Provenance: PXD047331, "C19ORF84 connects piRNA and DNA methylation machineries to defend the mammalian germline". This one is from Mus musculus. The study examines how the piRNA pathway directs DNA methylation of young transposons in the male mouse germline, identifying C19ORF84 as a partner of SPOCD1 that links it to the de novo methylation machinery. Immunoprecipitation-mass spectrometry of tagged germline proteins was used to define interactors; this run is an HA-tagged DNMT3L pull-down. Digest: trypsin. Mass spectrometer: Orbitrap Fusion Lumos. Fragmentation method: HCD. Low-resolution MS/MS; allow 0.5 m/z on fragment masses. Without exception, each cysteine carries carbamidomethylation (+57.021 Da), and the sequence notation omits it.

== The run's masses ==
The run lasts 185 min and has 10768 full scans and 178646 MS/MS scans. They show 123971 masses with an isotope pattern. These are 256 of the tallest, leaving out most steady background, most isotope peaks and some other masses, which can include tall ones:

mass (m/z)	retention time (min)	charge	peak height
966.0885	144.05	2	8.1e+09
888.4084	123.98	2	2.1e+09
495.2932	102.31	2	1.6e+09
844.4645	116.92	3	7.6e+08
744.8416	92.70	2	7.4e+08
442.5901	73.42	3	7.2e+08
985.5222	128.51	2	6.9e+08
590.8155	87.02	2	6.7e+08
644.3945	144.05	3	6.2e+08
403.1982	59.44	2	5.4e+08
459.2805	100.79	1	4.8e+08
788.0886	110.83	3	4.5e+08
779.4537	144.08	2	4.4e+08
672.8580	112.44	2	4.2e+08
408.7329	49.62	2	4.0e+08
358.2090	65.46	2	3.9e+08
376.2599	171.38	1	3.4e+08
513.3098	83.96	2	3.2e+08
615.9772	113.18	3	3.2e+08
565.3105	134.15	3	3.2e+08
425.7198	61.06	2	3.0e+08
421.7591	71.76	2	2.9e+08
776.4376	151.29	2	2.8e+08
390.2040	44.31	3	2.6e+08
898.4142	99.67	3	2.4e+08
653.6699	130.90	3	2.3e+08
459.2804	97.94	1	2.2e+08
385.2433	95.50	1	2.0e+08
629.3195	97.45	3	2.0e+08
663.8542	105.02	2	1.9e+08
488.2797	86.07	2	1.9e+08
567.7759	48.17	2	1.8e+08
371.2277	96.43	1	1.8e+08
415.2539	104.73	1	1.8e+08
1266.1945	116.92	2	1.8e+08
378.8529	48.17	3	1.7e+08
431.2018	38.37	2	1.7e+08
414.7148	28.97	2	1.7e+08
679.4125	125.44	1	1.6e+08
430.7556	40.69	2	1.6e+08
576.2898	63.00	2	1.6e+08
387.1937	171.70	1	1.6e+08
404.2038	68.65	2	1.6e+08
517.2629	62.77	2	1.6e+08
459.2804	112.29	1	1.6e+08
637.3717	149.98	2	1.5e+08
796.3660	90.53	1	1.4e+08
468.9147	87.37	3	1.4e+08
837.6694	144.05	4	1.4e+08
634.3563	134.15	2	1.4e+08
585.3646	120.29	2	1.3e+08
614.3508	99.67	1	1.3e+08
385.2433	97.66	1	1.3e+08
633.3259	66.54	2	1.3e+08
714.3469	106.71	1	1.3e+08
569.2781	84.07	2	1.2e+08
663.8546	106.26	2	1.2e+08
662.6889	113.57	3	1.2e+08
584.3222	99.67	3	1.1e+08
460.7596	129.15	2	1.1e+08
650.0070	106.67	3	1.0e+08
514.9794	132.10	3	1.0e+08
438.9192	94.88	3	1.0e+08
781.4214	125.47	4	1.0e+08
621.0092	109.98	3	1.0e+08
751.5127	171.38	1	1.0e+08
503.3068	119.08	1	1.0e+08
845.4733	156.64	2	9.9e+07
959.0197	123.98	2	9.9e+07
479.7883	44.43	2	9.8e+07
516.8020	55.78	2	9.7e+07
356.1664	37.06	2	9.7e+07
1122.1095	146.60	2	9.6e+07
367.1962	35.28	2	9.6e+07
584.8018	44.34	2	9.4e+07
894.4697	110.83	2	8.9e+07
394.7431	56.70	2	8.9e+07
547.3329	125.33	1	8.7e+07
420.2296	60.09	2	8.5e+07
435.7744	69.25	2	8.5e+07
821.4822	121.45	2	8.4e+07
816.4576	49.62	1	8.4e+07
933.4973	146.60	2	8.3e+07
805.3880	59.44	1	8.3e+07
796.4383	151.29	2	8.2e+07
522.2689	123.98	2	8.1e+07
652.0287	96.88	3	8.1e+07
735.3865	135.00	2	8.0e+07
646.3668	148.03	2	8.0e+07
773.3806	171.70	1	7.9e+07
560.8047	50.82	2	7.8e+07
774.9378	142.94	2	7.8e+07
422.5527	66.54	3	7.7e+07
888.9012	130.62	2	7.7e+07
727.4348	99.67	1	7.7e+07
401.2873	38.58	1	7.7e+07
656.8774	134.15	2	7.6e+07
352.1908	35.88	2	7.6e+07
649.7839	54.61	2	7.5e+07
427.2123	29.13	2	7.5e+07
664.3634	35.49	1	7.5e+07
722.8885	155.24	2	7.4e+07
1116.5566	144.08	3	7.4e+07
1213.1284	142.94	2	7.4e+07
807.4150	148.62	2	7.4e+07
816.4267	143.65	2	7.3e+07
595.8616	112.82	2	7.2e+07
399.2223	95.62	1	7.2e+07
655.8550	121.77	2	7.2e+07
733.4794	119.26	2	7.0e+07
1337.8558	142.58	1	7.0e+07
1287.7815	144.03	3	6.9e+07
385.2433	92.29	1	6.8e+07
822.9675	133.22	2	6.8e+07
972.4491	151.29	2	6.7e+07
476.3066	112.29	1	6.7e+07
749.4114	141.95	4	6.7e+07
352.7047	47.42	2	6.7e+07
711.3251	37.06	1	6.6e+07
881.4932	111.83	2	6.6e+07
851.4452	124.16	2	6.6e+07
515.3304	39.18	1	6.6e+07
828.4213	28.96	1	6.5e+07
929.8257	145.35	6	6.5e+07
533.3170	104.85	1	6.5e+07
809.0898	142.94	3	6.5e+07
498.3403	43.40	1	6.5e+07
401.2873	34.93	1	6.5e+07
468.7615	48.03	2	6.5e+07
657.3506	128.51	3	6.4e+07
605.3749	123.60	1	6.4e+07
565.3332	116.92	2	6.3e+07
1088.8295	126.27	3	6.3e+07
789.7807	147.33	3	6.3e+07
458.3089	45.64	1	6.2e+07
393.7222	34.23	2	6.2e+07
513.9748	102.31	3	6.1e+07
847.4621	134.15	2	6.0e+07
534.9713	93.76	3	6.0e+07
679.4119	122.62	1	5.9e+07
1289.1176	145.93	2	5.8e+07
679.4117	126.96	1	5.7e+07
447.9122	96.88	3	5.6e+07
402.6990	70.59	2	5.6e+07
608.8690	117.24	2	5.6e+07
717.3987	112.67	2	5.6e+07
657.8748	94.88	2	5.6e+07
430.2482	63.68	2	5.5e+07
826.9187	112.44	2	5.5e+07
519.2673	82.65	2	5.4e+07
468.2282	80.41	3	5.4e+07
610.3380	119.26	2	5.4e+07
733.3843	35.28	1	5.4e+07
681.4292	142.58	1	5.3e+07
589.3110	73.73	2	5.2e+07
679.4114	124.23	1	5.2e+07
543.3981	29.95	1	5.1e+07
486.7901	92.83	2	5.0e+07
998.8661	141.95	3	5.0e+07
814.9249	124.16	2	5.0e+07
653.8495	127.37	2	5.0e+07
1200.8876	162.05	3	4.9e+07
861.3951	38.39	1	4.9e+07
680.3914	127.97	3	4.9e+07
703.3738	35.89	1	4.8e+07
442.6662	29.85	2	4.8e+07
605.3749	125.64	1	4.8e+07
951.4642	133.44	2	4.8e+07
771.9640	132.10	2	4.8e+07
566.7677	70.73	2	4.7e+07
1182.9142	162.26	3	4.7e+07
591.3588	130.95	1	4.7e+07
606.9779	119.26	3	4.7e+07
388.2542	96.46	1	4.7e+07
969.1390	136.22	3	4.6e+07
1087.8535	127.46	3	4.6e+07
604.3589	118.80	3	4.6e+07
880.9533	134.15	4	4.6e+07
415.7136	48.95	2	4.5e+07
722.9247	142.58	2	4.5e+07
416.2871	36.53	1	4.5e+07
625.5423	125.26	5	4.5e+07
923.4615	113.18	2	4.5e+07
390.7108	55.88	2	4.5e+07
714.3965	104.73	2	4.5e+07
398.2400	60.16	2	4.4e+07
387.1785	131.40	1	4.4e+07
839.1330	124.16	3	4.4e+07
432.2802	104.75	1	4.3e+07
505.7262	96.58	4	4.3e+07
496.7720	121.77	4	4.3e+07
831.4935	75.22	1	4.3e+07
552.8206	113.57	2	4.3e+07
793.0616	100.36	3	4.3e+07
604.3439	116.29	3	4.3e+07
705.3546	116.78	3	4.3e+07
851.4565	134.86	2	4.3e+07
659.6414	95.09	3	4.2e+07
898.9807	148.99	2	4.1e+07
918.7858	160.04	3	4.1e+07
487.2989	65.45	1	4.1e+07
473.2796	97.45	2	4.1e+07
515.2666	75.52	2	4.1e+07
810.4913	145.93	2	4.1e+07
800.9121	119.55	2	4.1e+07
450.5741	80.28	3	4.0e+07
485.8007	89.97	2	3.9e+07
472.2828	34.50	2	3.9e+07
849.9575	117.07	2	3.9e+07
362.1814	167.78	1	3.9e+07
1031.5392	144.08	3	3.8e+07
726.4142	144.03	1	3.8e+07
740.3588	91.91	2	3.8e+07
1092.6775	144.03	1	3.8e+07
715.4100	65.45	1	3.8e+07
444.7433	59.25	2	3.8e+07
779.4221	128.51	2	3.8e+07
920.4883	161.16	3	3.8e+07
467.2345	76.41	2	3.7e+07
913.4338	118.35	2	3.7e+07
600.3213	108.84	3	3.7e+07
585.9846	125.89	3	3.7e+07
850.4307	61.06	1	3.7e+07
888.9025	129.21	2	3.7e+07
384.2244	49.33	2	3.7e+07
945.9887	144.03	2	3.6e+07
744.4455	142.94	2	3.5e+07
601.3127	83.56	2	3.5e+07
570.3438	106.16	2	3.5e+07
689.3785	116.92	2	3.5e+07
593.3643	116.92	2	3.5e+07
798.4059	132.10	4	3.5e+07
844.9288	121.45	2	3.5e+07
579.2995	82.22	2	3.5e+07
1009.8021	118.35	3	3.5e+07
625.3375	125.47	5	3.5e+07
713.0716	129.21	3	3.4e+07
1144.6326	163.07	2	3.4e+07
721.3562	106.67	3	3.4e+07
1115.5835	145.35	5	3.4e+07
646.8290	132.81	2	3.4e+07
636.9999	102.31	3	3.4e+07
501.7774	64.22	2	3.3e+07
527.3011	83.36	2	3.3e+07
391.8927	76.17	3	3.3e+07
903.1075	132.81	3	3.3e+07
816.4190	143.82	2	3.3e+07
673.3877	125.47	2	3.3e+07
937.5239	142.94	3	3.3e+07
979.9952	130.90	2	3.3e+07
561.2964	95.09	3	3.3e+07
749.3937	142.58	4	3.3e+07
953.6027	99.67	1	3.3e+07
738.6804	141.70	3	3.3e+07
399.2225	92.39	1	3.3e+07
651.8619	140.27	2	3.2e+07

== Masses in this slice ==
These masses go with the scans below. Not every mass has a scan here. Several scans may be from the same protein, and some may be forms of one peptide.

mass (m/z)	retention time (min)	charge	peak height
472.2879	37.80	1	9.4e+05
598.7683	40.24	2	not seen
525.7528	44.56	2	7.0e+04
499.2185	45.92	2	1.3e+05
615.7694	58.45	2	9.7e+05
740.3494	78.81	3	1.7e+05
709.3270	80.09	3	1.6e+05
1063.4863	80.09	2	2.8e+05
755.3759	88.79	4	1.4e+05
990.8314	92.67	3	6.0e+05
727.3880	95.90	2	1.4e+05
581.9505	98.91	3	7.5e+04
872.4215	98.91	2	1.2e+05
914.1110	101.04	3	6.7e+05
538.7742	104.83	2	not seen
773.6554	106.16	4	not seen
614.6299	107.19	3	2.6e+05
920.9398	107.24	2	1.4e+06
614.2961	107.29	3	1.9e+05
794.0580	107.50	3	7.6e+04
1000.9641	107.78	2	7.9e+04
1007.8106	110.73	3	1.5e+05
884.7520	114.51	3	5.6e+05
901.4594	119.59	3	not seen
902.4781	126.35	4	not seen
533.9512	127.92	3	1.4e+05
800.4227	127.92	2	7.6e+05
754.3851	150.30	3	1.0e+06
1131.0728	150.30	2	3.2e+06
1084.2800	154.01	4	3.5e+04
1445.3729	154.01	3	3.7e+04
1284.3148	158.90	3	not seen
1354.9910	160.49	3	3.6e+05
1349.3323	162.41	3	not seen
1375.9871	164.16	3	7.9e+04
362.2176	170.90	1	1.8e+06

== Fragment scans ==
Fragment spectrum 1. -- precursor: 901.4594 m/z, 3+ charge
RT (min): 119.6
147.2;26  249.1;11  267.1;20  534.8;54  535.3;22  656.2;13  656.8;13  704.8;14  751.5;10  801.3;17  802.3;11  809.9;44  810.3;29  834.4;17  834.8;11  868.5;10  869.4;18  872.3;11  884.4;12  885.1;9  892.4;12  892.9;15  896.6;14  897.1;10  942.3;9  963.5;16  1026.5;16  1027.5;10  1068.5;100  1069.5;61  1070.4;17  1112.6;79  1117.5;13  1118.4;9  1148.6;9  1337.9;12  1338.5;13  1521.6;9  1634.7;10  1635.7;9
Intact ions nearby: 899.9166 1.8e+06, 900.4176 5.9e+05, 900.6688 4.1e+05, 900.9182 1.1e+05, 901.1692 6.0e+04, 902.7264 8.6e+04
Plausible peptides: {"APFNQEGQSTGPPPLIPGLGQQGAQGR": "60%"}
Fragment matches: 801.3 (y8) | 1068.5 (y11) | 534.8 (y11^2+) | 872.3 (b8) | 1117.5 (b11) | 656.2 (b13^2+) | 704.8 (b14^2+) | 1521.6 (b15) | 1634.7 (b16) | 942.3 (b9-NH3 or b19-H2O^2+) | 802.3 (y8 iso1) | 1069.5 (y11 iso1) | 1118.4 (b11 iso1) | 1635.7 (b16 iso1)

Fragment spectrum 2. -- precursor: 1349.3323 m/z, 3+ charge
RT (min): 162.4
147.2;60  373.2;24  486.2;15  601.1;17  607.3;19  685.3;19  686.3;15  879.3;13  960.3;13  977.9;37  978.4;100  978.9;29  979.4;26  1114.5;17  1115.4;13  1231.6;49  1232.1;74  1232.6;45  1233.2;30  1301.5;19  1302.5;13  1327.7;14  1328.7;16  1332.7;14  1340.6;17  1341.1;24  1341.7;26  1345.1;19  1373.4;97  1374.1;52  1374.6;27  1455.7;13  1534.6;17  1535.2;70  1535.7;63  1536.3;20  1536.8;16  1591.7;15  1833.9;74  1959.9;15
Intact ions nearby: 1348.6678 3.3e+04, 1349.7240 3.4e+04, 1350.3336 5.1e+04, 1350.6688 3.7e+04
Plausible peptides: {"DADEGIYDVPLLGPEPPSPEPPVASSSTDLDTVAQLPTR": "90%"}
Fragment matches: 373.2 (y3) | 486.2 (y4) | 685.3 (y6) | 977.9 (y19^2+) | 1232.1 (y24^2+) | 1345.1 (y26^2+) | 1373.4 (y27^2+) | 1535.2 (y30^2+) | 601.1 (b6) | 879.3 (b8) | 1301.5 (b12) | 1455.7 (b14) | 960.3 (b9-H2O) | 1340.6 (b13-H2O) | 1302.5 (b12 iso1)

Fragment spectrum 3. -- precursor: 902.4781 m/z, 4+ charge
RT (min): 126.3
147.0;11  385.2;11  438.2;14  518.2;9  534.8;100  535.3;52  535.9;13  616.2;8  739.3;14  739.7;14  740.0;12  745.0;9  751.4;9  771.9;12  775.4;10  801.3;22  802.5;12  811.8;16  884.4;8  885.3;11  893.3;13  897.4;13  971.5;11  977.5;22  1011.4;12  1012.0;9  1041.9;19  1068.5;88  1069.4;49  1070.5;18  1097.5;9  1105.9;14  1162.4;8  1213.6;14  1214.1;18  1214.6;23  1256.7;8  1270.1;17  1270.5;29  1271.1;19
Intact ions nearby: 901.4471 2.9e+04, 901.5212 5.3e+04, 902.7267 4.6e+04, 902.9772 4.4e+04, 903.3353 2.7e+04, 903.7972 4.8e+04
Plausible peptides: {"APLLGDGPR(me2)APFNQEGQSTGPPPLIPGLGQQGAQGR": "25%"}
Fragment matches: 616.2 (y6) | 801.3 (y8) | 971.5 (y10) | 1068.5 (y11) | 534.8 (y11^2+) | 745.0 (y15^2+) | 1011.4 (b20^2+) | 1214.1 (b24^2+) | 1270.5 (b25^2+) | 897.4 (y9-NH3) | 802.5 (y8 iso1) | 1069.4 (y11 iso1)

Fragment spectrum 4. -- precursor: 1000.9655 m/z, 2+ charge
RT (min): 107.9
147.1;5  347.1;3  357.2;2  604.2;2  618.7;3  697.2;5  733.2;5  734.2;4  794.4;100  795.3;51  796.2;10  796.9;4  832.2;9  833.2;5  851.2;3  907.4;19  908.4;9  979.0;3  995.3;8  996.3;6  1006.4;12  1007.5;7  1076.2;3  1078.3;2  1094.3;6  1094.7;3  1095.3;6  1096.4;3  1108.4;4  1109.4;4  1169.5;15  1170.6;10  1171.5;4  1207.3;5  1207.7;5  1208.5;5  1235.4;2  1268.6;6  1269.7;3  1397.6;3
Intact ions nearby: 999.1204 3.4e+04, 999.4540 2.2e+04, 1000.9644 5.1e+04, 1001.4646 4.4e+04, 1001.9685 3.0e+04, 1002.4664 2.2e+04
Plausible peptides: {"GCEEQEVYVIPPPARPC": "99%"}
Fragment matches: 697.2 (y6) | 794.4 (y7) | 907.4 (y8) | 1006.4 (y9) | 1169.5 (y10) | 1268.6 (y11) | 1397.6 (y12) | 347.1 (b3) | 604.2 (b5) | 733.2 (b6) | 832.2 (b7) | 995.3 (b8) | 1094.3 (b9) | 1207.3 (b10) | 795.3 (y7 iso1) | 833.2 (b7 iso1) | 908.4 (y8 iso1) | 996.3 (b8 iso1) | 1007.5 (y9 iso1) | 1170.6 (y10 iso1) | 1269.7 (y11 iso1)

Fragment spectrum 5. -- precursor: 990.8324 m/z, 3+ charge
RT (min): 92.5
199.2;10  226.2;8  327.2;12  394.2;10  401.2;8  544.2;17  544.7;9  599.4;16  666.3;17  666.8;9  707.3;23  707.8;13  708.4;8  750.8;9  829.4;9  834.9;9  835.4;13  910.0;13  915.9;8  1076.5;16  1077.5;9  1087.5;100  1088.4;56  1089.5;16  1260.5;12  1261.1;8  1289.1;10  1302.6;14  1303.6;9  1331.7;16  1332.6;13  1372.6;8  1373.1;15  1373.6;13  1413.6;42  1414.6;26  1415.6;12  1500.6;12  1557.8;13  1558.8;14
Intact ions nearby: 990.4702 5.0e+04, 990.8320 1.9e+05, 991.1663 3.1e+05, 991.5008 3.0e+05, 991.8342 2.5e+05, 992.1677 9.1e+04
Plausible peptides: {"LLPAGPAPKPSLCPASPTQPGSSCPTPER": "90%"}
Fragment matches: 401.2 (y3) | 1087.5 (y10) | 544.2 (y10^2+) | 1413.6 (y13) | 707.3 (y13^2+) | 1500.6 (y14) | 750.8 (y14^2+) | 835.4 (y16^2+) | 1260.5 (y24^2+) | 1289.1 (y25^2+) | 1373.1 (y27^2+) | 1302.6 (b13) | 1557.8 (b16) | 829.4 (y7-NH3) | 199.2 (a2) | 599.4 (y5 or y11-H2O^2+) | 1088.4 (y10 iso1) | 1303.6 (b13 iso1) | 1414.6 (y13 iso1) | 1558.8 (b16 iso1)

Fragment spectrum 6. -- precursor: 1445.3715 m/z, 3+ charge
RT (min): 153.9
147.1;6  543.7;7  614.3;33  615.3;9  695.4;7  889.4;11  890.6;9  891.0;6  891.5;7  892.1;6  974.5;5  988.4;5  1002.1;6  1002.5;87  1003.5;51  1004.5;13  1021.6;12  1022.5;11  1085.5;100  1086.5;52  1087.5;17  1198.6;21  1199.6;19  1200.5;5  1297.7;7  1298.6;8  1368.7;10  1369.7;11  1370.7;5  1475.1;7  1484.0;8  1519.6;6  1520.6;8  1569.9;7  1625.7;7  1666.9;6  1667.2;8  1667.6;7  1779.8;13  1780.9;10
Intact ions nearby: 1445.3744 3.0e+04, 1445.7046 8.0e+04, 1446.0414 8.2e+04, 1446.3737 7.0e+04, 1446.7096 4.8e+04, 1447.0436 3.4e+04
Plausible peptides: {"DRYNLNLLPGM(ox)SEDGVEYDDLEPNSLAVIPGM(ox)GIPEQLK": "90%"}
Fragment matches: 147.1 (y1) | 614.3 (y5) | 988.4 (y9) | 1085.5 (y10) | 543.7 (y10^2+) | 1198.6 (y11) | 1297.7 (y12) | 1368.7 (y13) | 1667.2 (y31^2+) | 889.4 (b7) | 1002.5 (b8) | 1519.6 (b13) | 1484.0 (b26^2+) | 1625.7 (b29^2+) | 974.5 (a8) | 1779.8 (y17 or y33^2+) | 615.3 (y5 iso1) | 1003.5 (b8 iso1) | 1086.5 (y10 iso1) | 1199.6 (y11 iso1) | 1369.7 (y13 iso1)

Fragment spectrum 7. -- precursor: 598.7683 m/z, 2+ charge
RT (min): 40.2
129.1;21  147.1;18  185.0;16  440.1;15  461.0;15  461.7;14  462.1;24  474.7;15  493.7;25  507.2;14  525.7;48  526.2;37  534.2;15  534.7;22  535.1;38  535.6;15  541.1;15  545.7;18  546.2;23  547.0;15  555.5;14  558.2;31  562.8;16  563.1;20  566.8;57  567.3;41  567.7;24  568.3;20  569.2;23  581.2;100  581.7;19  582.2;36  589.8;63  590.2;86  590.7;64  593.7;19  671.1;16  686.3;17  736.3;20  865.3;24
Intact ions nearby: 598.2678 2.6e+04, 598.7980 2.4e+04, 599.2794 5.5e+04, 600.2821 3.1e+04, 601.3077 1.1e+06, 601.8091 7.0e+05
Plausible peptides: {"LAM(ox)EQEQM(ox)GK": "90%"}
Fragment matches: 147.1 (y1) | 736.3 (y6) | 865.3 (y7) | 185.0 (b2) | 129.1 (y1-H2O) | 462.1 (y4-NH3) | 589.8 (precursor-H2O^2+) | 590.7 (precursor-NH3^2+)

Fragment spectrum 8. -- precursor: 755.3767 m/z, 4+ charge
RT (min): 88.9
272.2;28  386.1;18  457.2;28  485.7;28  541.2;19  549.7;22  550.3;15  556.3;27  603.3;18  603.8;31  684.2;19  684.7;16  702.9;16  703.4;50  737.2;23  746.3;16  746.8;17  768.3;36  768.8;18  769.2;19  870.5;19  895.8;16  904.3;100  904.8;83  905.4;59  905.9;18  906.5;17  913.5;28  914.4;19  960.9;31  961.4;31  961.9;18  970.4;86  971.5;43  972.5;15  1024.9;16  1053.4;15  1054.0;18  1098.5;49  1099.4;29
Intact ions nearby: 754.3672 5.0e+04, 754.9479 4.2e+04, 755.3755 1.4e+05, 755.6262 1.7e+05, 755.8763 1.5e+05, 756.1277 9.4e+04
Plausible peptides: {"GM(ox)QGPPHPHGIQGGPASQGIQGPLM(ox)GLNPR": "90%"}
Fragment matches: 272.2 (y2) | 386.1 (y3) | 556.3 (y5) | 703.4 (y6) | 913.5 (y8) | 457.2 (y8^2+) | 970.4 (y9) | 485.7 (y9^2+) | 1098.5 (y10) | 549.7 (y10^2+) | 768.3 (b16^2+) | 904.3 (b19^2+) | 603.3 (b19^3+) | 960.9 (b20^2+) | 1024.9 (b21^2+) | 1054.0 (b22^2+) | 702.9 (b22^3+) | 914.4 (y8 iso1) | 971.5 (y9 iso1) | 1099.4 (y10 iso1)

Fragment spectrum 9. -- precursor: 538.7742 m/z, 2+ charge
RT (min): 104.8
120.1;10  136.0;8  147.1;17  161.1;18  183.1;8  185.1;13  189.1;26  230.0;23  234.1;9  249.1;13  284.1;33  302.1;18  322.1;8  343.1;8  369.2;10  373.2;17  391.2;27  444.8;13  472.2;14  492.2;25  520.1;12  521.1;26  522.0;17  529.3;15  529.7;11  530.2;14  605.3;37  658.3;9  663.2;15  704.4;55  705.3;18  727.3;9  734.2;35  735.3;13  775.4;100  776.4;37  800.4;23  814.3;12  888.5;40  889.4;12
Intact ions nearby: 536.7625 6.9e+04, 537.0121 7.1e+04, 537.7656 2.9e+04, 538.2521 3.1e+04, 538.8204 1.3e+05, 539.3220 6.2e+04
Plausible peptides: {"EATM(ox)RVPEK": "30%"}
Fragment matches: 147.1 (y1) | 373.2 (y3) | 472.2 (y4) | 775.4 (y6) | 302.1 (b3) | 605.3 (b5) | 704.4 (b6) | 183.1 (b2-H2O) | 284.1 (b3-H2O) | 529.7 (precursor-H2O^2+) | 705.3 (b6 iso1) | 776.4 (y6 iso1)

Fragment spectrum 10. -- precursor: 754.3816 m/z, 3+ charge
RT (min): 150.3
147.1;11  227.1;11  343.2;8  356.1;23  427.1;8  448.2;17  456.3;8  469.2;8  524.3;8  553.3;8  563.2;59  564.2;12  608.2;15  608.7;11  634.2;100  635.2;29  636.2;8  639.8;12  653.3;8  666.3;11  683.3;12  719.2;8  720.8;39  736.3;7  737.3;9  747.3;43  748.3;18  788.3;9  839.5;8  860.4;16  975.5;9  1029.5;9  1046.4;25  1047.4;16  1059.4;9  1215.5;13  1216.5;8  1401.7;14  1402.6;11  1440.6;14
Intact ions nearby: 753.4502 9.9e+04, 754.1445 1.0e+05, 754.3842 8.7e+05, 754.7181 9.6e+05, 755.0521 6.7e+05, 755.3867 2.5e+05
Plausible peptides: {"ASALLNLYEAPEELLAN(deam)GESR": "99%"}
Fragment matches: 448.2 (y4) | 563.2 (y5) | 634.2 (y6) | 747.3 (y7) | 860.4 (y8) | 1215.5 (y11) | 608.2 (y11^2+) | 343.2 (b4) | 456.3 (b5) | 683.3 (b7) | 975.5 (b9) | 1046.4 (b10) | 524.3 (b10^2+) | 1401.7 (b13) | 553.3 (b6-NH3) | 666.3 (b7-NH3) | 1029.5 (b10-NH3) | 564.2 (y5 iso1) | 635.2 (y6 iso1) | 748.3 (y7 iso1) | 1047.4 (b10 iso1) | 1216.5 (y11 iso1) | 1402.6 (b13 iso1)

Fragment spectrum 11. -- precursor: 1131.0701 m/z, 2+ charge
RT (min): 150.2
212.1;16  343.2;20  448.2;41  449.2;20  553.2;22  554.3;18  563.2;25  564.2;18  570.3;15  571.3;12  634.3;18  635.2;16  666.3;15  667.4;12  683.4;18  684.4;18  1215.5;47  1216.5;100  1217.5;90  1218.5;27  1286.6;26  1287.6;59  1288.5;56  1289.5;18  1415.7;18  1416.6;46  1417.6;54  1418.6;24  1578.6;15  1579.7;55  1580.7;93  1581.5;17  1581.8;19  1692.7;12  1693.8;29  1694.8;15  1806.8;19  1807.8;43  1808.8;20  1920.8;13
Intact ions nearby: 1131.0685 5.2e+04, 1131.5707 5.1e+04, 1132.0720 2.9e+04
The same neutral mass as scan 10, in a different charge state and at about the same time. Shared peaks include that scan's b4, b7, y4, y5, y6 and y11.
Plausible peptides: {"ASALLNLYEAPEELLAN(deam)GESR": "85%"}
Fragment matches: 448.2 (y4) | 563.2 (y5) | 634.3 (y6) | 1215.5 (y11) | 1286.6 (y12) | 1415.7 (y13) | 1578.6 (y14) | 343.2 (b4) | 570.3 (b6) | 683.4 (b7) | 212.1 (b3-H2O) | 553.2 (b6-NH3) | 666.3 (b7-NH3)

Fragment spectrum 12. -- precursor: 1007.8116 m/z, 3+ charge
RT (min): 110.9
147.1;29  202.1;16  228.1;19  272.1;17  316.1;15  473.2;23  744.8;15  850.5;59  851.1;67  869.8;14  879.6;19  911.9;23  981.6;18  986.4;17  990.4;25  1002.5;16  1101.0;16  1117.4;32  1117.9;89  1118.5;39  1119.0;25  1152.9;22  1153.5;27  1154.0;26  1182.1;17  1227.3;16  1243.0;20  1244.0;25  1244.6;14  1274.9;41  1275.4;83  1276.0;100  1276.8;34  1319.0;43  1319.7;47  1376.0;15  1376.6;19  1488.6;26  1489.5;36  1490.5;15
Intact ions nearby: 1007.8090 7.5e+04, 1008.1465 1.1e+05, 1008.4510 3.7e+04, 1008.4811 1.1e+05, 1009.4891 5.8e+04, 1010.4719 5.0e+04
Plausible peptides: {"SAINSPM(ox)APALVDIHPEDTQLEENEER": "90%"}
Fragment matches: 1488.6 (y12) | 744.8 (y12^2+) | 869.8 (y14^2+) | 1117.9 (y19^2+) | 1153.5 (y20^2+) | 1275.4 (y22^2+) | 850.5 (y22^3+) | 1319.0 (y23^2+) | 879.6 (y23^3+) | 1376.0 (y24^2+) | 272.1 (b3) | 473.2 (b5) | 1244.6 (y10-H2O)

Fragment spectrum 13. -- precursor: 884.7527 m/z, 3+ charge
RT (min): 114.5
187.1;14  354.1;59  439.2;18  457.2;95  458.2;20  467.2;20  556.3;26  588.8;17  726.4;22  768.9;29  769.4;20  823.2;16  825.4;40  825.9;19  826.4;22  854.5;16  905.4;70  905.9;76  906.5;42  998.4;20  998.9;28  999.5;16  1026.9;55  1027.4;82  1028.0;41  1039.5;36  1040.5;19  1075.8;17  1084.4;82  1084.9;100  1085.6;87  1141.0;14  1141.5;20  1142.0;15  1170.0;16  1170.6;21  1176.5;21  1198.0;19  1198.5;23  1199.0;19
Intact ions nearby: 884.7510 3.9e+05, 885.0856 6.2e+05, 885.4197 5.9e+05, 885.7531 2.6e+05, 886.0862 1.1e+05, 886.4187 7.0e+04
Plausible peptides: {"EGAGGLDGWCLCSLHGQQGIVPANR": "99%"}
Fragment matches: 457.2 (y4) | 556.3 (y5) | 726.4 (y7) | 854.5 (y8) | 1039.5 (y10) | 1176.5 (y11) | 588.8 (y11^2+) | 768.9 (y14^2+) | 825.9 (y15^2+) | 905.9 (y16^2+) | 998.9 (y17^2+) | 1027.4 (y18^2+) | 1084.9 (y19^2+) | 1141.5 (y20^2+) | 1170.0 (y21^2+) | 1198.5 (y22^2+) | 187.1 (b2) | 439.2 (y4-H2O) | 354.1 (b5-H2O) | 467.2 (b6-H2O) | 458.2 (y4 iso1) | 1040.5 (y10 iso1)

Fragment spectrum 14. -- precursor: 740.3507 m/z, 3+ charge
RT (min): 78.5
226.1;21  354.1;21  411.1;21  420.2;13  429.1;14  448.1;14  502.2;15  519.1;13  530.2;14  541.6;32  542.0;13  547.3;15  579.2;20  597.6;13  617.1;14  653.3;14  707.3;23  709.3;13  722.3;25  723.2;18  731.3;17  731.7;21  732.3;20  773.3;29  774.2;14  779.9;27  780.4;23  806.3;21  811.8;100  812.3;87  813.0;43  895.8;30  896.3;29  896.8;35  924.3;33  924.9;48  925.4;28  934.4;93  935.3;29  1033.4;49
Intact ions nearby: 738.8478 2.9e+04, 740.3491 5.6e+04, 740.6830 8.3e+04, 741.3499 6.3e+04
Plausible peptides: {"ENQGPAPQGLM(ox)IGHPPQEM(ox)R": "90%"}
Fragment matches: 579.2 (y4) | 773.3 (y6) | 811.8 (y14^2+) | 541.6 (y14^3+) | 895.8 (y16^2+) | 924.9 (y17^2+) | 429.1 (b4) | 354.1 (b3-H2O) | 411.1 (b4-H2O) | 226.1 (b2-H2O or y3^2+) | 774.2 (y6 iso1)

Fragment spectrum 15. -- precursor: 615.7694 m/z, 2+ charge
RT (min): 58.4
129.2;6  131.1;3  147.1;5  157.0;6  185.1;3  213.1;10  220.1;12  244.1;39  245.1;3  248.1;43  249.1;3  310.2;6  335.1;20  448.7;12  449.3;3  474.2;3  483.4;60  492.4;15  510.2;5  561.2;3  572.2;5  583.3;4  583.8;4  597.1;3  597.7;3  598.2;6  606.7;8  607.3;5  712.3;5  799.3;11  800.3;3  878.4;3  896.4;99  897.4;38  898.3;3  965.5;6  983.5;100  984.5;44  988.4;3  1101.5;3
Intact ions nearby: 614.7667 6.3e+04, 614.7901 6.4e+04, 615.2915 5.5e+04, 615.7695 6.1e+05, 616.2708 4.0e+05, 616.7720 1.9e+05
Plausible peptides: {"SCSPSSDSIYK": "99%"}
Fragment matches: 147.1 (y1) | 310.2 (y2) | 510.2 (y4) | 712.3 (y6) | 799.3 (y7) | 896.4 (y8) | 448.7 (y8^2+) | 983.5 (y9) | 572.2 (y10^2+) | 248.1 (b2) | 335.1 (b3) | 129.2 (y1-H2O) | 878.4 (y8-H2O) | 965.5 (y9-H2O) | 483.4 (y9-H2O^2+) | 220.1 (a2) | 492.4 (y9^2+ or y4-H2O) | 800.3 (y7 iso1) | 897.4 (y8 iso1) | 984.5 (y9 iso1)

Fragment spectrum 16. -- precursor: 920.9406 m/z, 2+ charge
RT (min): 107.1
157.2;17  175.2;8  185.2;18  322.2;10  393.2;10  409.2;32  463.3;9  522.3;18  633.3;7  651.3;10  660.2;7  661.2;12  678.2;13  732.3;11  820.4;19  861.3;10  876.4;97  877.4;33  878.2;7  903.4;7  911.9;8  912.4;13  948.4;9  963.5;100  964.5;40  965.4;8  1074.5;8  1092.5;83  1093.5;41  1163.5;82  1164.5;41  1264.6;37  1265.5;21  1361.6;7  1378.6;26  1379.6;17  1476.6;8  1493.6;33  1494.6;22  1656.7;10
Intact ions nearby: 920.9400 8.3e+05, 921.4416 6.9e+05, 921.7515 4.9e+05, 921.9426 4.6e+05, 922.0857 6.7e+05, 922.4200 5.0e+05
Plausible peptides: {"ALYDNTAESPQELSFR": "99%"}
Fragment matches: 175.2 (y1) | 322.2 (y2) | 409.2 (y3) | 522.3 (y4) | 651.3 (y5) | 876.4 (y7) | 963.5 (y8) | 1092.5 (y9) | 1163.5 (y10) | 1264.6 (y11) | 1378.6 (y12) | 1493.6 (y13) | 1656.7 (y14) | 185.2 (b2) | 463.3 (b4) | 678.2 (b6) | 965.4 (b9) | 633.3 (y5-H2O) | 1074.5 (y9-H2O) | 1361.6 (y12-NH3) | 1476.6 (y13-NH3) | 660.2 (b6-H2O) | 661.2 (b6-NH3) | 732.3 (b7-NH3) | 861.3 (b8-NH3) | 948.4 (b9-NH3) | 157.2 (a2 or y1-H2O) | 911.9 (precursor-H2O^2+) | 877.4 (y7 iso1) | 964.5 (y8 iso1) | 1093.5 (y9 iso1) | 1164.5 (y10 iso1) | 1265.5 (y11 iso1) | 1379.6 (y12 iso1) | 1494.6 (y13 iso1)

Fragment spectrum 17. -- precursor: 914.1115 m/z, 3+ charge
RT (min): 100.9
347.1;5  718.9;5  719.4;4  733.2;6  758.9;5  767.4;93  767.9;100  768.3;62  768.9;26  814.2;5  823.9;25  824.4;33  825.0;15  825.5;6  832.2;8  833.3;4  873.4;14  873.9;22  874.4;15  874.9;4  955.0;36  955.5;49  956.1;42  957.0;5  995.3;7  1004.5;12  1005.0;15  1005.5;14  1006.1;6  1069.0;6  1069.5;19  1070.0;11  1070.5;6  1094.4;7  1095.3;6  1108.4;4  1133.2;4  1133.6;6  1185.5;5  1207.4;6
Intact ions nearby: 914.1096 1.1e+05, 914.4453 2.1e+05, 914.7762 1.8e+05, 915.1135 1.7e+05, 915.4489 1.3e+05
Against scan 4, this peptide measures about 739.40 Da heavier. Recurring here: scan 4's b3, b6, b7, b8, b9 and b10.
Plausible peptides: {"GCEEQEVYVIPPPARPCSASGLPAR": "90%"}
Fragment matches: 718.9 (y14^2+) | 767.9 (y15^2+) | 824.4 (y16^2+) | 873.9 (y17^2+) | 955.5 (y18^2+) | 1005.0 (y19^2+) | 1069.5 (y20^2+) | 1133.2 (y21^2+) | 347.1 (b3) | 733.2 (b6) | 832.2 (b7) | 995.3 (b8) | 1094.4 (b9) | 1207.4 (b10) | 814.2 (b7-H2O) | 833.3 (b7 iso1) | 1095.3 (b9 iso1)

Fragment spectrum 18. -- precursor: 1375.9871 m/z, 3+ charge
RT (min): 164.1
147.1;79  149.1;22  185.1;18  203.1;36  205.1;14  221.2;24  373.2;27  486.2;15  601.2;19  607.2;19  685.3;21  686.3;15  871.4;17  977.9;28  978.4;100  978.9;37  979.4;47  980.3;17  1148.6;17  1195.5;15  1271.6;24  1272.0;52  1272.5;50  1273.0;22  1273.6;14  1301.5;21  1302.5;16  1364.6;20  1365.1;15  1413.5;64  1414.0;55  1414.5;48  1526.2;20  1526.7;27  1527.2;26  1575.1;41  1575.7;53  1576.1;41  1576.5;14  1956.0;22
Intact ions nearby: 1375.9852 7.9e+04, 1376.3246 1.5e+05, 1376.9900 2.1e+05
Plausible peptides: no peptide assigned

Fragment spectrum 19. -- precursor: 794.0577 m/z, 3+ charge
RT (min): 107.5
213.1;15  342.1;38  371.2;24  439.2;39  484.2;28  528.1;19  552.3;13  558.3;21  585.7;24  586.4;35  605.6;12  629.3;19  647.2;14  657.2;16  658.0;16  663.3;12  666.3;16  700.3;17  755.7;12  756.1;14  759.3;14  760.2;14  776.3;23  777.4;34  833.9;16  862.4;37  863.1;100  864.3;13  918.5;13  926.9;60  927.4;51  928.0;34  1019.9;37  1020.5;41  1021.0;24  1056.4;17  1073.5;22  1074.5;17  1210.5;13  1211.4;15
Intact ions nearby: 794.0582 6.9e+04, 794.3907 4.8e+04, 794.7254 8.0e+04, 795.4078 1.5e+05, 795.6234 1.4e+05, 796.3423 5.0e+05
Plausible peptides: {"DPEWEGGREPGPPLYAAPSNLK": "99%"}
Fragment matches: 558.3 (y5) | 629.3 (y6) | 700.3 (y7) | 1073.5 (y10) | 585.7 (y11^2+) | 663.3 (y13^2+) | 833.9 (y16^2+) | 862.4 (y17^2+) | 926.9 (y18^2+) | 1020.5 (y19^2+) | 755.7 (y21^3+) | 213.1 (b2) | 342.1 (b3) | 528.1 (b4) | 657.2 (b5) | 1056.4 (b9) | 1210.5 (b11) | 759.3 (b14^2+) | 1074.5 (y10 iso1)

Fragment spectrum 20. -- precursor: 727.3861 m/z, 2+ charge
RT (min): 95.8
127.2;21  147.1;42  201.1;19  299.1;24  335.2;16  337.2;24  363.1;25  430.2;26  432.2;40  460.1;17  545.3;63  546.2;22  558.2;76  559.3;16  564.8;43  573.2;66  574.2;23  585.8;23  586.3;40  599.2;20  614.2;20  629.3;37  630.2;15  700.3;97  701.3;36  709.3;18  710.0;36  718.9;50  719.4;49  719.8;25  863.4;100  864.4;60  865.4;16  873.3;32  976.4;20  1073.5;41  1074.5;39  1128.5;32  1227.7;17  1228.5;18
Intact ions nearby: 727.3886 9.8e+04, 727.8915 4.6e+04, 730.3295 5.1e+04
Relative to scan 19, this peptide measures about 926.39 Da lighter. The peaks in common include scan 19's y5, y6, y7 and y10.
Plausible peptides: {"EPGPPLYAAPSNLK": "99%"}
Fragment matches: 147.1 (y1) | 558.2 (y5) | 629.3 (y6) | 700.3 (y7) | 863.4 (y8) | 432.2 (y8^2+) | 1073.5 (y10) | 586.3 (y11^2+) | 1227.7 (y12) | 614.2 (y12^2+) | 363.1 (b4-H2O) | 460.1 (b5-H2O) | 573.2 (b6-H2O) | 976.4 (y9 or b10-NH3) | 559.3 (y5 iso1) | 574.2 (b6-H2O iso1) | 630.2 (y6 iso1) | 701.3 (y7 iso1) | 864.4 (y8 iso1)

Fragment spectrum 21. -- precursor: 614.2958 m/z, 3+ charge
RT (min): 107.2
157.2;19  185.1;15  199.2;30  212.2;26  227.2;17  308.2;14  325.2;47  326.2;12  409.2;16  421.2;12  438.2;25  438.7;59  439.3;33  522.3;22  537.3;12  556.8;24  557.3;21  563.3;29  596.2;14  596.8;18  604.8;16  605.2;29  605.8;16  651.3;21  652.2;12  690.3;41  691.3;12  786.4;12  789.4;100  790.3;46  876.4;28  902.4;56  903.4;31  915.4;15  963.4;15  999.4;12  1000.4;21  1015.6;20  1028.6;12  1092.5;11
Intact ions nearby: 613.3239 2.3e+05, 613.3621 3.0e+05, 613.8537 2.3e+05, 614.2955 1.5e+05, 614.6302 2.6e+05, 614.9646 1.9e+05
Same neutral mass as scan 16, in a different charge state and at about the same time. The peaks in common include that scan's b2, y3, y4, y5, y7, y8 and y9.
Plausible peptides: {"ALYDNTAESPQELSFR": "99%"}
Fragment matches: 409.2 (y3) | 522.3 (y4) | 651.3 (y5) | 876.4 (y7) | 438.7 (y7^2+) | 963.4 (y8) | 1092.5 (y9) | 690.3 (y12^2+) | 185.1 (b2) | 596.2 (b11^2+) | 157.2 (a2 or y1-H2O) | 652.2 (y5 iso1)

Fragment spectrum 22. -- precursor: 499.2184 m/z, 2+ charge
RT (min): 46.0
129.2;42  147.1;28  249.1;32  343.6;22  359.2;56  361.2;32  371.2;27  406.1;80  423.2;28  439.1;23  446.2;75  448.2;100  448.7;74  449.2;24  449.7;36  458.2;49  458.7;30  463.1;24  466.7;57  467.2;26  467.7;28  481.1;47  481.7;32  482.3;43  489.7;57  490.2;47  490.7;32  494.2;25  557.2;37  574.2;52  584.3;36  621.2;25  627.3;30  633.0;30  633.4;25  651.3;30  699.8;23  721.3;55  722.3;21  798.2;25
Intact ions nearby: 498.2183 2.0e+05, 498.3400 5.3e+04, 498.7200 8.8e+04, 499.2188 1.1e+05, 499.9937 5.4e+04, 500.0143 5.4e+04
Plausible peptides: {"EFM(ox)QSPDK": "99%"}
Fragment matches: 147.1 (y1) | 359.2 (y3) | 446.2 (y4) | 574.2 (y5) | 721.3 (y6) | 361.2 (y6^2+) | 129.2 (y1-H2O) | 406.1 (b3-H2O) | 621.2 (b5-H2O) | 249.1 (a2) | 490.2 (precursor-H2O^2+) | 722.3 (y6 iso1)

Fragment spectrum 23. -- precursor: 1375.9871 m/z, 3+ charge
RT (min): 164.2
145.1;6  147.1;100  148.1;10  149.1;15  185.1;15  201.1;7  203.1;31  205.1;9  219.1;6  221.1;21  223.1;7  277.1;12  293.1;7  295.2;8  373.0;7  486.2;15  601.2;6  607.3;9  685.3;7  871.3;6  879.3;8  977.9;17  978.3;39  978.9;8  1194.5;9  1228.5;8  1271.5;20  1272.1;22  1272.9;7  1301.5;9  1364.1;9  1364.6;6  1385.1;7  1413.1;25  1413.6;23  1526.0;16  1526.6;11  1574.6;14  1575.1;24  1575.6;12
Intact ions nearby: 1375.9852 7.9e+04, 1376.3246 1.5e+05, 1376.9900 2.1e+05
Plausible peptides: {"DADEGIYDVPLLGPEPPS(ph)PEPPVASSSTDLDTVAQLPTR": "40%", "DADEGIYDVPLLGPEPPSPEPPVASSSTDLDT(ph)VAQLPTR": "10%", "DADEGIYDVPLLGPEPPSPEPPVASSS(ph)TDLDTVAQLPTR": "5%", "DADEGIYDVPLLGPEPPSPEPPVASS(ph)STDLDTVAQLPTR": "5%"}
Localization is not certain.
Fragment matches under the best match: 373.0 (y3) | 486.2 (y4) | 685.3 (y6) | 1228.5 (y11) | 977.9 (y19^2+) | 1272.1 (y24^2+) | 1385.1 (y26^2+) | 1413.1 (y27^2+) | 1526.6 (y29^2+) | 1574.6 (y30^2+) | 601.2 (b6) | 879.3 (b8) | 1301.5 (b12) | 1364.1 (y27-H3PO4^2+)

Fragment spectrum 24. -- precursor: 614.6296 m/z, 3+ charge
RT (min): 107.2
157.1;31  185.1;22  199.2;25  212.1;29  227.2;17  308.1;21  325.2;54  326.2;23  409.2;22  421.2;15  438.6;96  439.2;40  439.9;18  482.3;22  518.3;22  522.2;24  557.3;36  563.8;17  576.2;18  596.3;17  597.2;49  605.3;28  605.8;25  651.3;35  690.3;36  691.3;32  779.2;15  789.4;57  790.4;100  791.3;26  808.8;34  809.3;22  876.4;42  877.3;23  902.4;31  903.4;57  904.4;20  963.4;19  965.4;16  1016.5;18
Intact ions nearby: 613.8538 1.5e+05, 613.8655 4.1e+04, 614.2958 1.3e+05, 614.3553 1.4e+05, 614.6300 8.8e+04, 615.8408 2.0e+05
Plausible peptides: {"ALYDNTAESPQELSFR via the M+1 peak": "99%"}
Fragment matches: 409.2 (y3) | 522.2 (y4) | 651.3 (y5) | 779.2 (y6) | 876.4 (y7) | 438.6 (y7^2+) | 963.4 (y8) | 482.3 (y8^2+) | 690.3 (y12^2+) | 185.1 (b2) | 439.9 (b8^2+) | 965.4 (b9) | 596.3 (b11^2+) | 157.1 (a2 or y1-H2O) | 877.3 (y7 iso1)

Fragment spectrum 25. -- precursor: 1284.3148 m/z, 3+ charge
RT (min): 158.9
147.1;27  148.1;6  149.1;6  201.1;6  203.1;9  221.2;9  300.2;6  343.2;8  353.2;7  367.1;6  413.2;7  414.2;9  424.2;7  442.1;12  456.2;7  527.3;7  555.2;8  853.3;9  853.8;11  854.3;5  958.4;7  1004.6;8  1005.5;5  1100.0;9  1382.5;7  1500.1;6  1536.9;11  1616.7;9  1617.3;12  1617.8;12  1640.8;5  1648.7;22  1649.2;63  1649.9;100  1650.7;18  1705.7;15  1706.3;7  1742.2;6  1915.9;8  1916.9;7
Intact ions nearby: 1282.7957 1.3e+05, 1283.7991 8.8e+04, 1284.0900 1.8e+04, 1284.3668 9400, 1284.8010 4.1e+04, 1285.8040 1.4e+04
Plausible peptides: {"EAVAALPSDVTTQSVM(ox)GFDPLPPLDTIYSYVRPER": "60%"}
Fragment matches: 853.8 (y14^2+) | 1915.9 (y16) | 958.4 (y16^2+) | 1649.2 (y29^2+) | 300.2 (b3) | 442.1 (b5) | 555.2 (b6) | 1616.7 (b16) | 353.2 (b4-H2O) | 424.2 (b5-H2O) | 1382.5 (b27-H2O^2+) | 343.2 (a4) | 414.2 (a5) | 527.3 (a6) | 1705.7 (y14 or y30^2+) | 1916.9 (y16 iso1)

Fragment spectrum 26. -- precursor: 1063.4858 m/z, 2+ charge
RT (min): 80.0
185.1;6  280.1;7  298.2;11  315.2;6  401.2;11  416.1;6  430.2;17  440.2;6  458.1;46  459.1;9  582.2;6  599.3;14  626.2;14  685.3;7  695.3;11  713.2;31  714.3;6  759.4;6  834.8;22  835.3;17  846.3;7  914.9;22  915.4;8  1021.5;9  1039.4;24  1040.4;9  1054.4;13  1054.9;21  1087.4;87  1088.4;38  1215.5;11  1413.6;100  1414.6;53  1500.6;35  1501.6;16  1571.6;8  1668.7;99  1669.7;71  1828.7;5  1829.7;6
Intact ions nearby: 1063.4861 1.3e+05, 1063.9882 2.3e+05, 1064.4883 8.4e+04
Against scan 5, the neutral mass is about 844.52 Da lighter. The peaks in common include that scan's y3, y10, y13 and y14. Shifted by that mass: that scan's b13 to 458.1 (b4 here), b16 to 713.2 (b7 here).
Plausible peptides: {"PSLCPASPTQPGSSCPTPER": "99%"}
Fragment matches: 401.2 (y3) | 599.3 (y5) | 759.4 (y6) | 846.3 (y7) | 1087.4 (y10) | 1215.5 (y11) | 1413.6 (y13) | 1500.6 (y14) | 1571.6 (y15) | 1668.7 (y16) | 834.8 (y16^2+) | 1828.7 (y17) | 914.9 (y17^2+) | 185.1 (b2) | 298.2 (b3) | 458.1 (b4) | 626.2 (b6) | 713.2 (b7) | 1039.4 (b10) | 582.2 (y5-NH3) | 280.1 (b3-H2O) | 440.2 (b4-H2O) | 695.3 (b7-H2O) | 1021.5 (b10-H2O) | 430.2 (a4) | 685.3 (a7) | 1054.4 (precursor-H2O^2+) | 459.1 (b4 iso1) | 714.3 (b7 iso1) | 1040.4 (b10 iso1) | 1088.4 (y10 iso1) | 1414.6 (y13 iso1) | 1501.6 (y14 iso1) | 1669.7 (y16 iso1) | 1829.7 (y17 iso1)

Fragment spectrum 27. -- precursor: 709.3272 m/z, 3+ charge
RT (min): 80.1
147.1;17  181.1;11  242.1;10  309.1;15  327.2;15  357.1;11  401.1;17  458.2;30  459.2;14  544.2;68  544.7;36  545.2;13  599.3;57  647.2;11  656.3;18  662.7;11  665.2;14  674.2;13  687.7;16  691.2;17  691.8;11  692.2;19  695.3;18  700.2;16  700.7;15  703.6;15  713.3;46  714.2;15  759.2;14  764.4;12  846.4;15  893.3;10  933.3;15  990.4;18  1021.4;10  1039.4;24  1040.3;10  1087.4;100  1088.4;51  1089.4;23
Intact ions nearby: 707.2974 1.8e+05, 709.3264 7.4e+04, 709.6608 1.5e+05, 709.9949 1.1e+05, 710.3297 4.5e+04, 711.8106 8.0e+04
Same neutral mass as scan 26, in a different charge state and at about the same time. Shared peaks include scan 26's b4, b7, b10, y3, y5, y6, y7 and y10.
Plausible peptides: {"PSLCPASPTQPGSSCPTPER": "90%"}
Fragment matches: 401.1 (y3) | 599.3 (y5) | 759.2 (y6) | 846.4 (y7) | 933.3 (y8) | 990.4 (y9) | 1087.4 (y10) | 544.2 (y10^2+) | 458.2 (b4) | 713.3 (b7) | 1039.4 (b10) | 764.4 (b15^2+) | 695.3 (b7-H2O) | 893.3 (b9-H2O) | 1021.4 (b10-H2O) | 703.6 (precursor-H2O^3+) | 714.2 (b7 iso1) | 1040.3 (b10 iso1) | 1088.4 (y10 iso1)

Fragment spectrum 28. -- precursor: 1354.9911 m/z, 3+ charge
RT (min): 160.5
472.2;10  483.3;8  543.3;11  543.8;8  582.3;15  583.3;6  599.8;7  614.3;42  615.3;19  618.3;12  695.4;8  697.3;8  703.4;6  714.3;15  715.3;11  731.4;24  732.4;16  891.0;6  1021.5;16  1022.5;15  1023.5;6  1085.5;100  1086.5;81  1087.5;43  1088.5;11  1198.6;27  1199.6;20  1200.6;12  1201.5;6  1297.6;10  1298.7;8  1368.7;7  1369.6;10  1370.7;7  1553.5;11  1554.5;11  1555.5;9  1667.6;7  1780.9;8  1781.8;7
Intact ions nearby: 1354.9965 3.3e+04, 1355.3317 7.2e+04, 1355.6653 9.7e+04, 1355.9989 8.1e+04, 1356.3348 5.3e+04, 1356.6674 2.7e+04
Relative to scan 6, this peptide measures about 271.14 Da lighter. Shared peaks include that scan's y5, y10, y10^2+, y11, y12 and y13. Moved by the same mass: that scan's b7 to 618.3 (b5 here), b8 to 731.4 (b6 here).
Plausible peptides: {"YNLNLLPGM(ox)SEDGVEYDDLEPNSLAVIPGM(ox)GIPEQLK": "60%"}
Fragment matches: 614.3 (y5) | 1085.5 (y10) | 543.3 (y10^2+) | 1198.6 (y11) | 599.8 (y11^2+) | 1297.6 (y12) | 1368.7 (y13) | 891.0 (y17^2+) | 618.3 (b5) | 731.4 (b6) | 1021.5 (b18^2+) | 714.3 (b6-NH3) | 703.4 (a6) | 615.3 (y5 iso1) | 1086.5 (y10 iso1) | 1199.6 (y11 iso1) | 1298.7 (y12 iso1)

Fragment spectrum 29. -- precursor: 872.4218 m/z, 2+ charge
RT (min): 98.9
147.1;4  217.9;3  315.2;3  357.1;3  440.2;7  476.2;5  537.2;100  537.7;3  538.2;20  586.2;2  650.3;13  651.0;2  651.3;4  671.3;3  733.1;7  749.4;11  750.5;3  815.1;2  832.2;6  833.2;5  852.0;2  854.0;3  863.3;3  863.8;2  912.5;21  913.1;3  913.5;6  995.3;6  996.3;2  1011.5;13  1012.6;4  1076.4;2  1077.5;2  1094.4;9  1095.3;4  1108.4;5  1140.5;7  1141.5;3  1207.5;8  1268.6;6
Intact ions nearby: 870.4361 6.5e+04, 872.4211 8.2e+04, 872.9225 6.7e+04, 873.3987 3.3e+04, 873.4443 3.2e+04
Compared with scan 4, this peptide measures about 257.09 Da lighter. The peaks in common include scan 4's b6, b7, b8, b9 and b10. Shifted by that mass: scan 4's y6 to 440.2 (y4 here), y7 to 537.2 (y5 here), y8 to 650.3 (y6 here), y9 to 749.4 (y7 here), y10 to 912.5 (y8 here).
Plausible peptides: {"GCEEQEVYVIPPPAR": "99%"}
Fragment matches: 440.2 (y4) | 537.2 (y5) | 650.3 (y6) | 749.4 (y7) | 912.5 (y8) | 1011.5 (y9) | 1140.5 (y10) | 1268.6 (y11) | 217.9 (b2) | 476.2 (b4) | 733.1 (b6) | 832.2 (b7) | 995.3 (b8) | 1094.4 (b9) | 1207.5 (b10) | 586.2 (b5-H2O) | 1076.4 (b9-H2O) | 863.3 (precursor-H2O^2+) | 750.5 (y7 iso1) | 996.3 (b8 iso1) | 1012.6 (y9 iso1) | 1095.3 (b9 iso1) | 1141.5 (y10 iso1)

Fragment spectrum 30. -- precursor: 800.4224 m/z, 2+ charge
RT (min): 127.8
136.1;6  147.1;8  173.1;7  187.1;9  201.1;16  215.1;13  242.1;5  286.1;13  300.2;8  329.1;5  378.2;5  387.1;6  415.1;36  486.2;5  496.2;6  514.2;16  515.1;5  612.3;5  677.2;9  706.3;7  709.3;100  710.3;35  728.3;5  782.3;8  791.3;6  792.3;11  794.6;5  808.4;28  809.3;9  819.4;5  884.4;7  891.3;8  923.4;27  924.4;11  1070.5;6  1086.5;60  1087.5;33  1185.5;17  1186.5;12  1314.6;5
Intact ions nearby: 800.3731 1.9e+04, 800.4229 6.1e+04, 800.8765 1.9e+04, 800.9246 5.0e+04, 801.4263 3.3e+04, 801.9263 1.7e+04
Plausible peptides: {"DVAEVYDVPPNILR": "99%"}
Fragment matches: 612.3 (y5) | 709.3 (y6) | 808.4 (y7) | 923.4 (y8) | 1086.5 (y9) | 1185.5 (y10) | 1314.6 (y11) | 215.1 (b2) | 286.1 (b3) | 415.1 (b4) | 514.2 (b5) | 677.2 (b6) | 792.3 (b7) | 891.3 (b8) | 496.2 (b5-H2O) | 187.1 (a2) | 387.1 (a4) | 486.2 (a5) | 136.1 (immonium Y) | 710.3 (y6 iso1) | 809.3 (y7 iso1) | 924.4 (y8 iso1) | 1087.5 (y9 iso1) | 1186.5 (y10 iso1)

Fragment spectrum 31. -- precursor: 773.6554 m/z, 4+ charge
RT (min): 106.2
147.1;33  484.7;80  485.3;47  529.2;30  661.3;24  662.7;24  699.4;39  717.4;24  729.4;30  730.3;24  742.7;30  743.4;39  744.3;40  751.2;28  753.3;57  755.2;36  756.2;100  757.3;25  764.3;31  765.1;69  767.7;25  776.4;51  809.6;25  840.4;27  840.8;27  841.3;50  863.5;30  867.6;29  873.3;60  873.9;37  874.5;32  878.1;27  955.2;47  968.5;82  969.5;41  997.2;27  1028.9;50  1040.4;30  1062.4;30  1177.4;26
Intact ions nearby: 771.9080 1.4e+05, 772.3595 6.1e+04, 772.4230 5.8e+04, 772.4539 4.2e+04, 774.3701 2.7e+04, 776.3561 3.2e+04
Plausible peptides: {"KKTQAEIEQEM(ox)ATLQYTNPQLLEQLK": "90%"}
Fragment matches: 147.1 (y1) | 743.4 (y6) | 968.5 (y8) | 484.7 (y8^2+) | 753.3 (b13^2+) | 809.6 (b14^2+) | 873.3 (b15^2+) | 955.2 (b16^2+) | 1062.4 (b18^2+) | 969.5 (y8 iso1)

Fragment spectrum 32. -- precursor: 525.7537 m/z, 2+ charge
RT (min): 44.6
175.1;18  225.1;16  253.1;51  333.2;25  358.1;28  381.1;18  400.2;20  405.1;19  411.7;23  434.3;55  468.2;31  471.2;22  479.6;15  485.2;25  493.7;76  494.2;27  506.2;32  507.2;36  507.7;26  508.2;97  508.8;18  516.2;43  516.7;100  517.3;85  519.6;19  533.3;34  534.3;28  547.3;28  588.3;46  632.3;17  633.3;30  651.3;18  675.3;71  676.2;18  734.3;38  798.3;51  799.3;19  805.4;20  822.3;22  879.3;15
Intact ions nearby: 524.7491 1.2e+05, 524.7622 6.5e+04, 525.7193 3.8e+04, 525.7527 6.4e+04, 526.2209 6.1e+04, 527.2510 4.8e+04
Plausible peptides: {"GNGM(ox)QLTASR": "99%"}
Fragment matches: 175.1 (y1) | 333.2 (y3) | 434.3 (y4) | 547.3 (y5) | 675.3 (y6) | 822.3 (y7) | 411.7 (y7^2+) | 879.3 (y8) | 805.4 (y7-NH3) | 358.1 (b4-H2O) | 516.7 (precursor-H2O^2+) | 676.2 (y6 iso1)

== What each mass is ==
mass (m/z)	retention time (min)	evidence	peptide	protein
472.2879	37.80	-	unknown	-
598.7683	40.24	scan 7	LAM(ox)EQEQM(ox)GK	Wdr33
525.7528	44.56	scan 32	GNGM(ox)QLTASR	Efs
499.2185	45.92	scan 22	EFM(ox)QSPDK	Pacc1
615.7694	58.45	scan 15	SCSPSSDSIYK	Efs
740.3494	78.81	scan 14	ENQGPAPQGLM(ox)IGHPPQEM(ox)R	Wdr33
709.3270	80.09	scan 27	PSLCPASPTQPGSSCPTPER	Efs
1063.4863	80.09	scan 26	PSLCPASPTQPGSSCPTPER	Efs
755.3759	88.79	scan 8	GM(ox)QGPPHPHGIQGGPASQGIQGPLM(ox)GLNPR	Wdr33
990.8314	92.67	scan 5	LLPAGPAPKPSLCPASPTQPGSSCPTPER	Efs
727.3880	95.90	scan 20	EPGPPLYAAPSNLK	Efs
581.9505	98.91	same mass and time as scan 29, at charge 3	GCEEQEVYVIPPPAR	Efs
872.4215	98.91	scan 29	GCEEQEVYVIPPPAR	Efs
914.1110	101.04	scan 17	GCEEQEVYVIPPPARPCSASGLPAR	Efs
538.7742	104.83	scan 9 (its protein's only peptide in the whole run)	EATM(ox)RVPEK (only a guess)	Ano1, if the peptide is right (rests on one peptide)
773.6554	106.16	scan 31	KKTQAEIEQEM(ox)ATLQYTNPQLLEQLK	Wdr33
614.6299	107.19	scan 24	ALYDNTAESPQELSFR via the M+1 peak	Efs
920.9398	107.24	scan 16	ALYDNTAESPQELSFR	Efs
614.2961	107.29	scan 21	ALYDNTAESPQELSFR	Efs
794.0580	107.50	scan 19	DPEWEGGREPGPPLYAAPSNLK	Efs
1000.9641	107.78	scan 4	GCEEQEVYVIPPPARPC	Efs
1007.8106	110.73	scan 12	SAINSPM(ox)APALVDIHPEDTQLEENEER	Parvb
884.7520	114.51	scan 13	EGAGGLDGWCLCSLHGQQGIVPANR	Efs
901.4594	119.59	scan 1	APFNQEGQSTGPPPLIPGLGQQGAQGR (uncertain)	Wdr33, if the peptide is right
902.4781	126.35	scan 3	APLLGDGPR(me2)APFNQEGQSTGPPPLIPGLGQQGAQGR (only a guess)	Wdr33, if the peptide is right
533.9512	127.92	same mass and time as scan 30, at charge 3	DVAEVYDVPPNILR	Efs
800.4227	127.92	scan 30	DVAEVYDVPPNILR	Efs
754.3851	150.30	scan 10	ASALLNLYEAPEELLAN(deam)GESR	Efs
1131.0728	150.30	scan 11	ASALLNLYEAPEELLAN(deam)GESR	Efs
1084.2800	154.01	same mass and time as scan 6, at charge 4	DRYNLNLLPGM(ox)SEDGVEYDDLEPNSLAVIPGM(ox)GIPEQLK	Wdr33
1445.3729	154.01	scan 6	DRYNLNLLPGM(ox)SEDGVEYDDLEPNSLAVIPGM(ox)GIPEQLK	Wdr33
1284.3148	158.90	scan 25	EAVAALPSDVTTQSVM(ox)GFDPLPPLDTIYSYVRPER (uncertain)	Tcf25, if the peptide is right
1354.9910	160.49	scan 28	YNLNLLPGM(ox)SEDGVEYDDLEPNSLAVIPGM(ox)GIPEQLK (uncertain)	Wdr33, if the peptide is right
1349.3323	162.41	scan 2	DADEGIYDVPLLGPEPPSPEPPVASSSTDLDTVAQLPTR	Efs
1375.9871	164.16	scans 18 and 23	DADEGIYDVPLLGPEPPS(ph)PEPPVASSSTDLDTVAQLPTR (only a guess)	Efs, if the peptide is right
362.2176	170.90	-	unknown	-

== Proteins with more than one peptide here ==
- Scans 2, 4, 5, 10, 11, 13, 15, 16, 17, 19, 20, 21, 24, 26, 27, 29, 30 and 32: 14 peptides of Embryonal Fyn-associated substrate (Efs, Q64355). These scans cover residues 12-27, 38-62, 65-129, 133-156, 203-224 and 226-285 of its 560 residues. Scan 23 may belong here too.
- Scans 6, 7, 8, 14 and 31: 5 peptides of pre-mRNA 3' end processing protein WDR33 (Wdr33, Q8K4P0). These scans cover residues 413-461, 535-560, 747-776 and 786-805 of its 1330 residues. Scans 1, 3 and 28 may belong here too.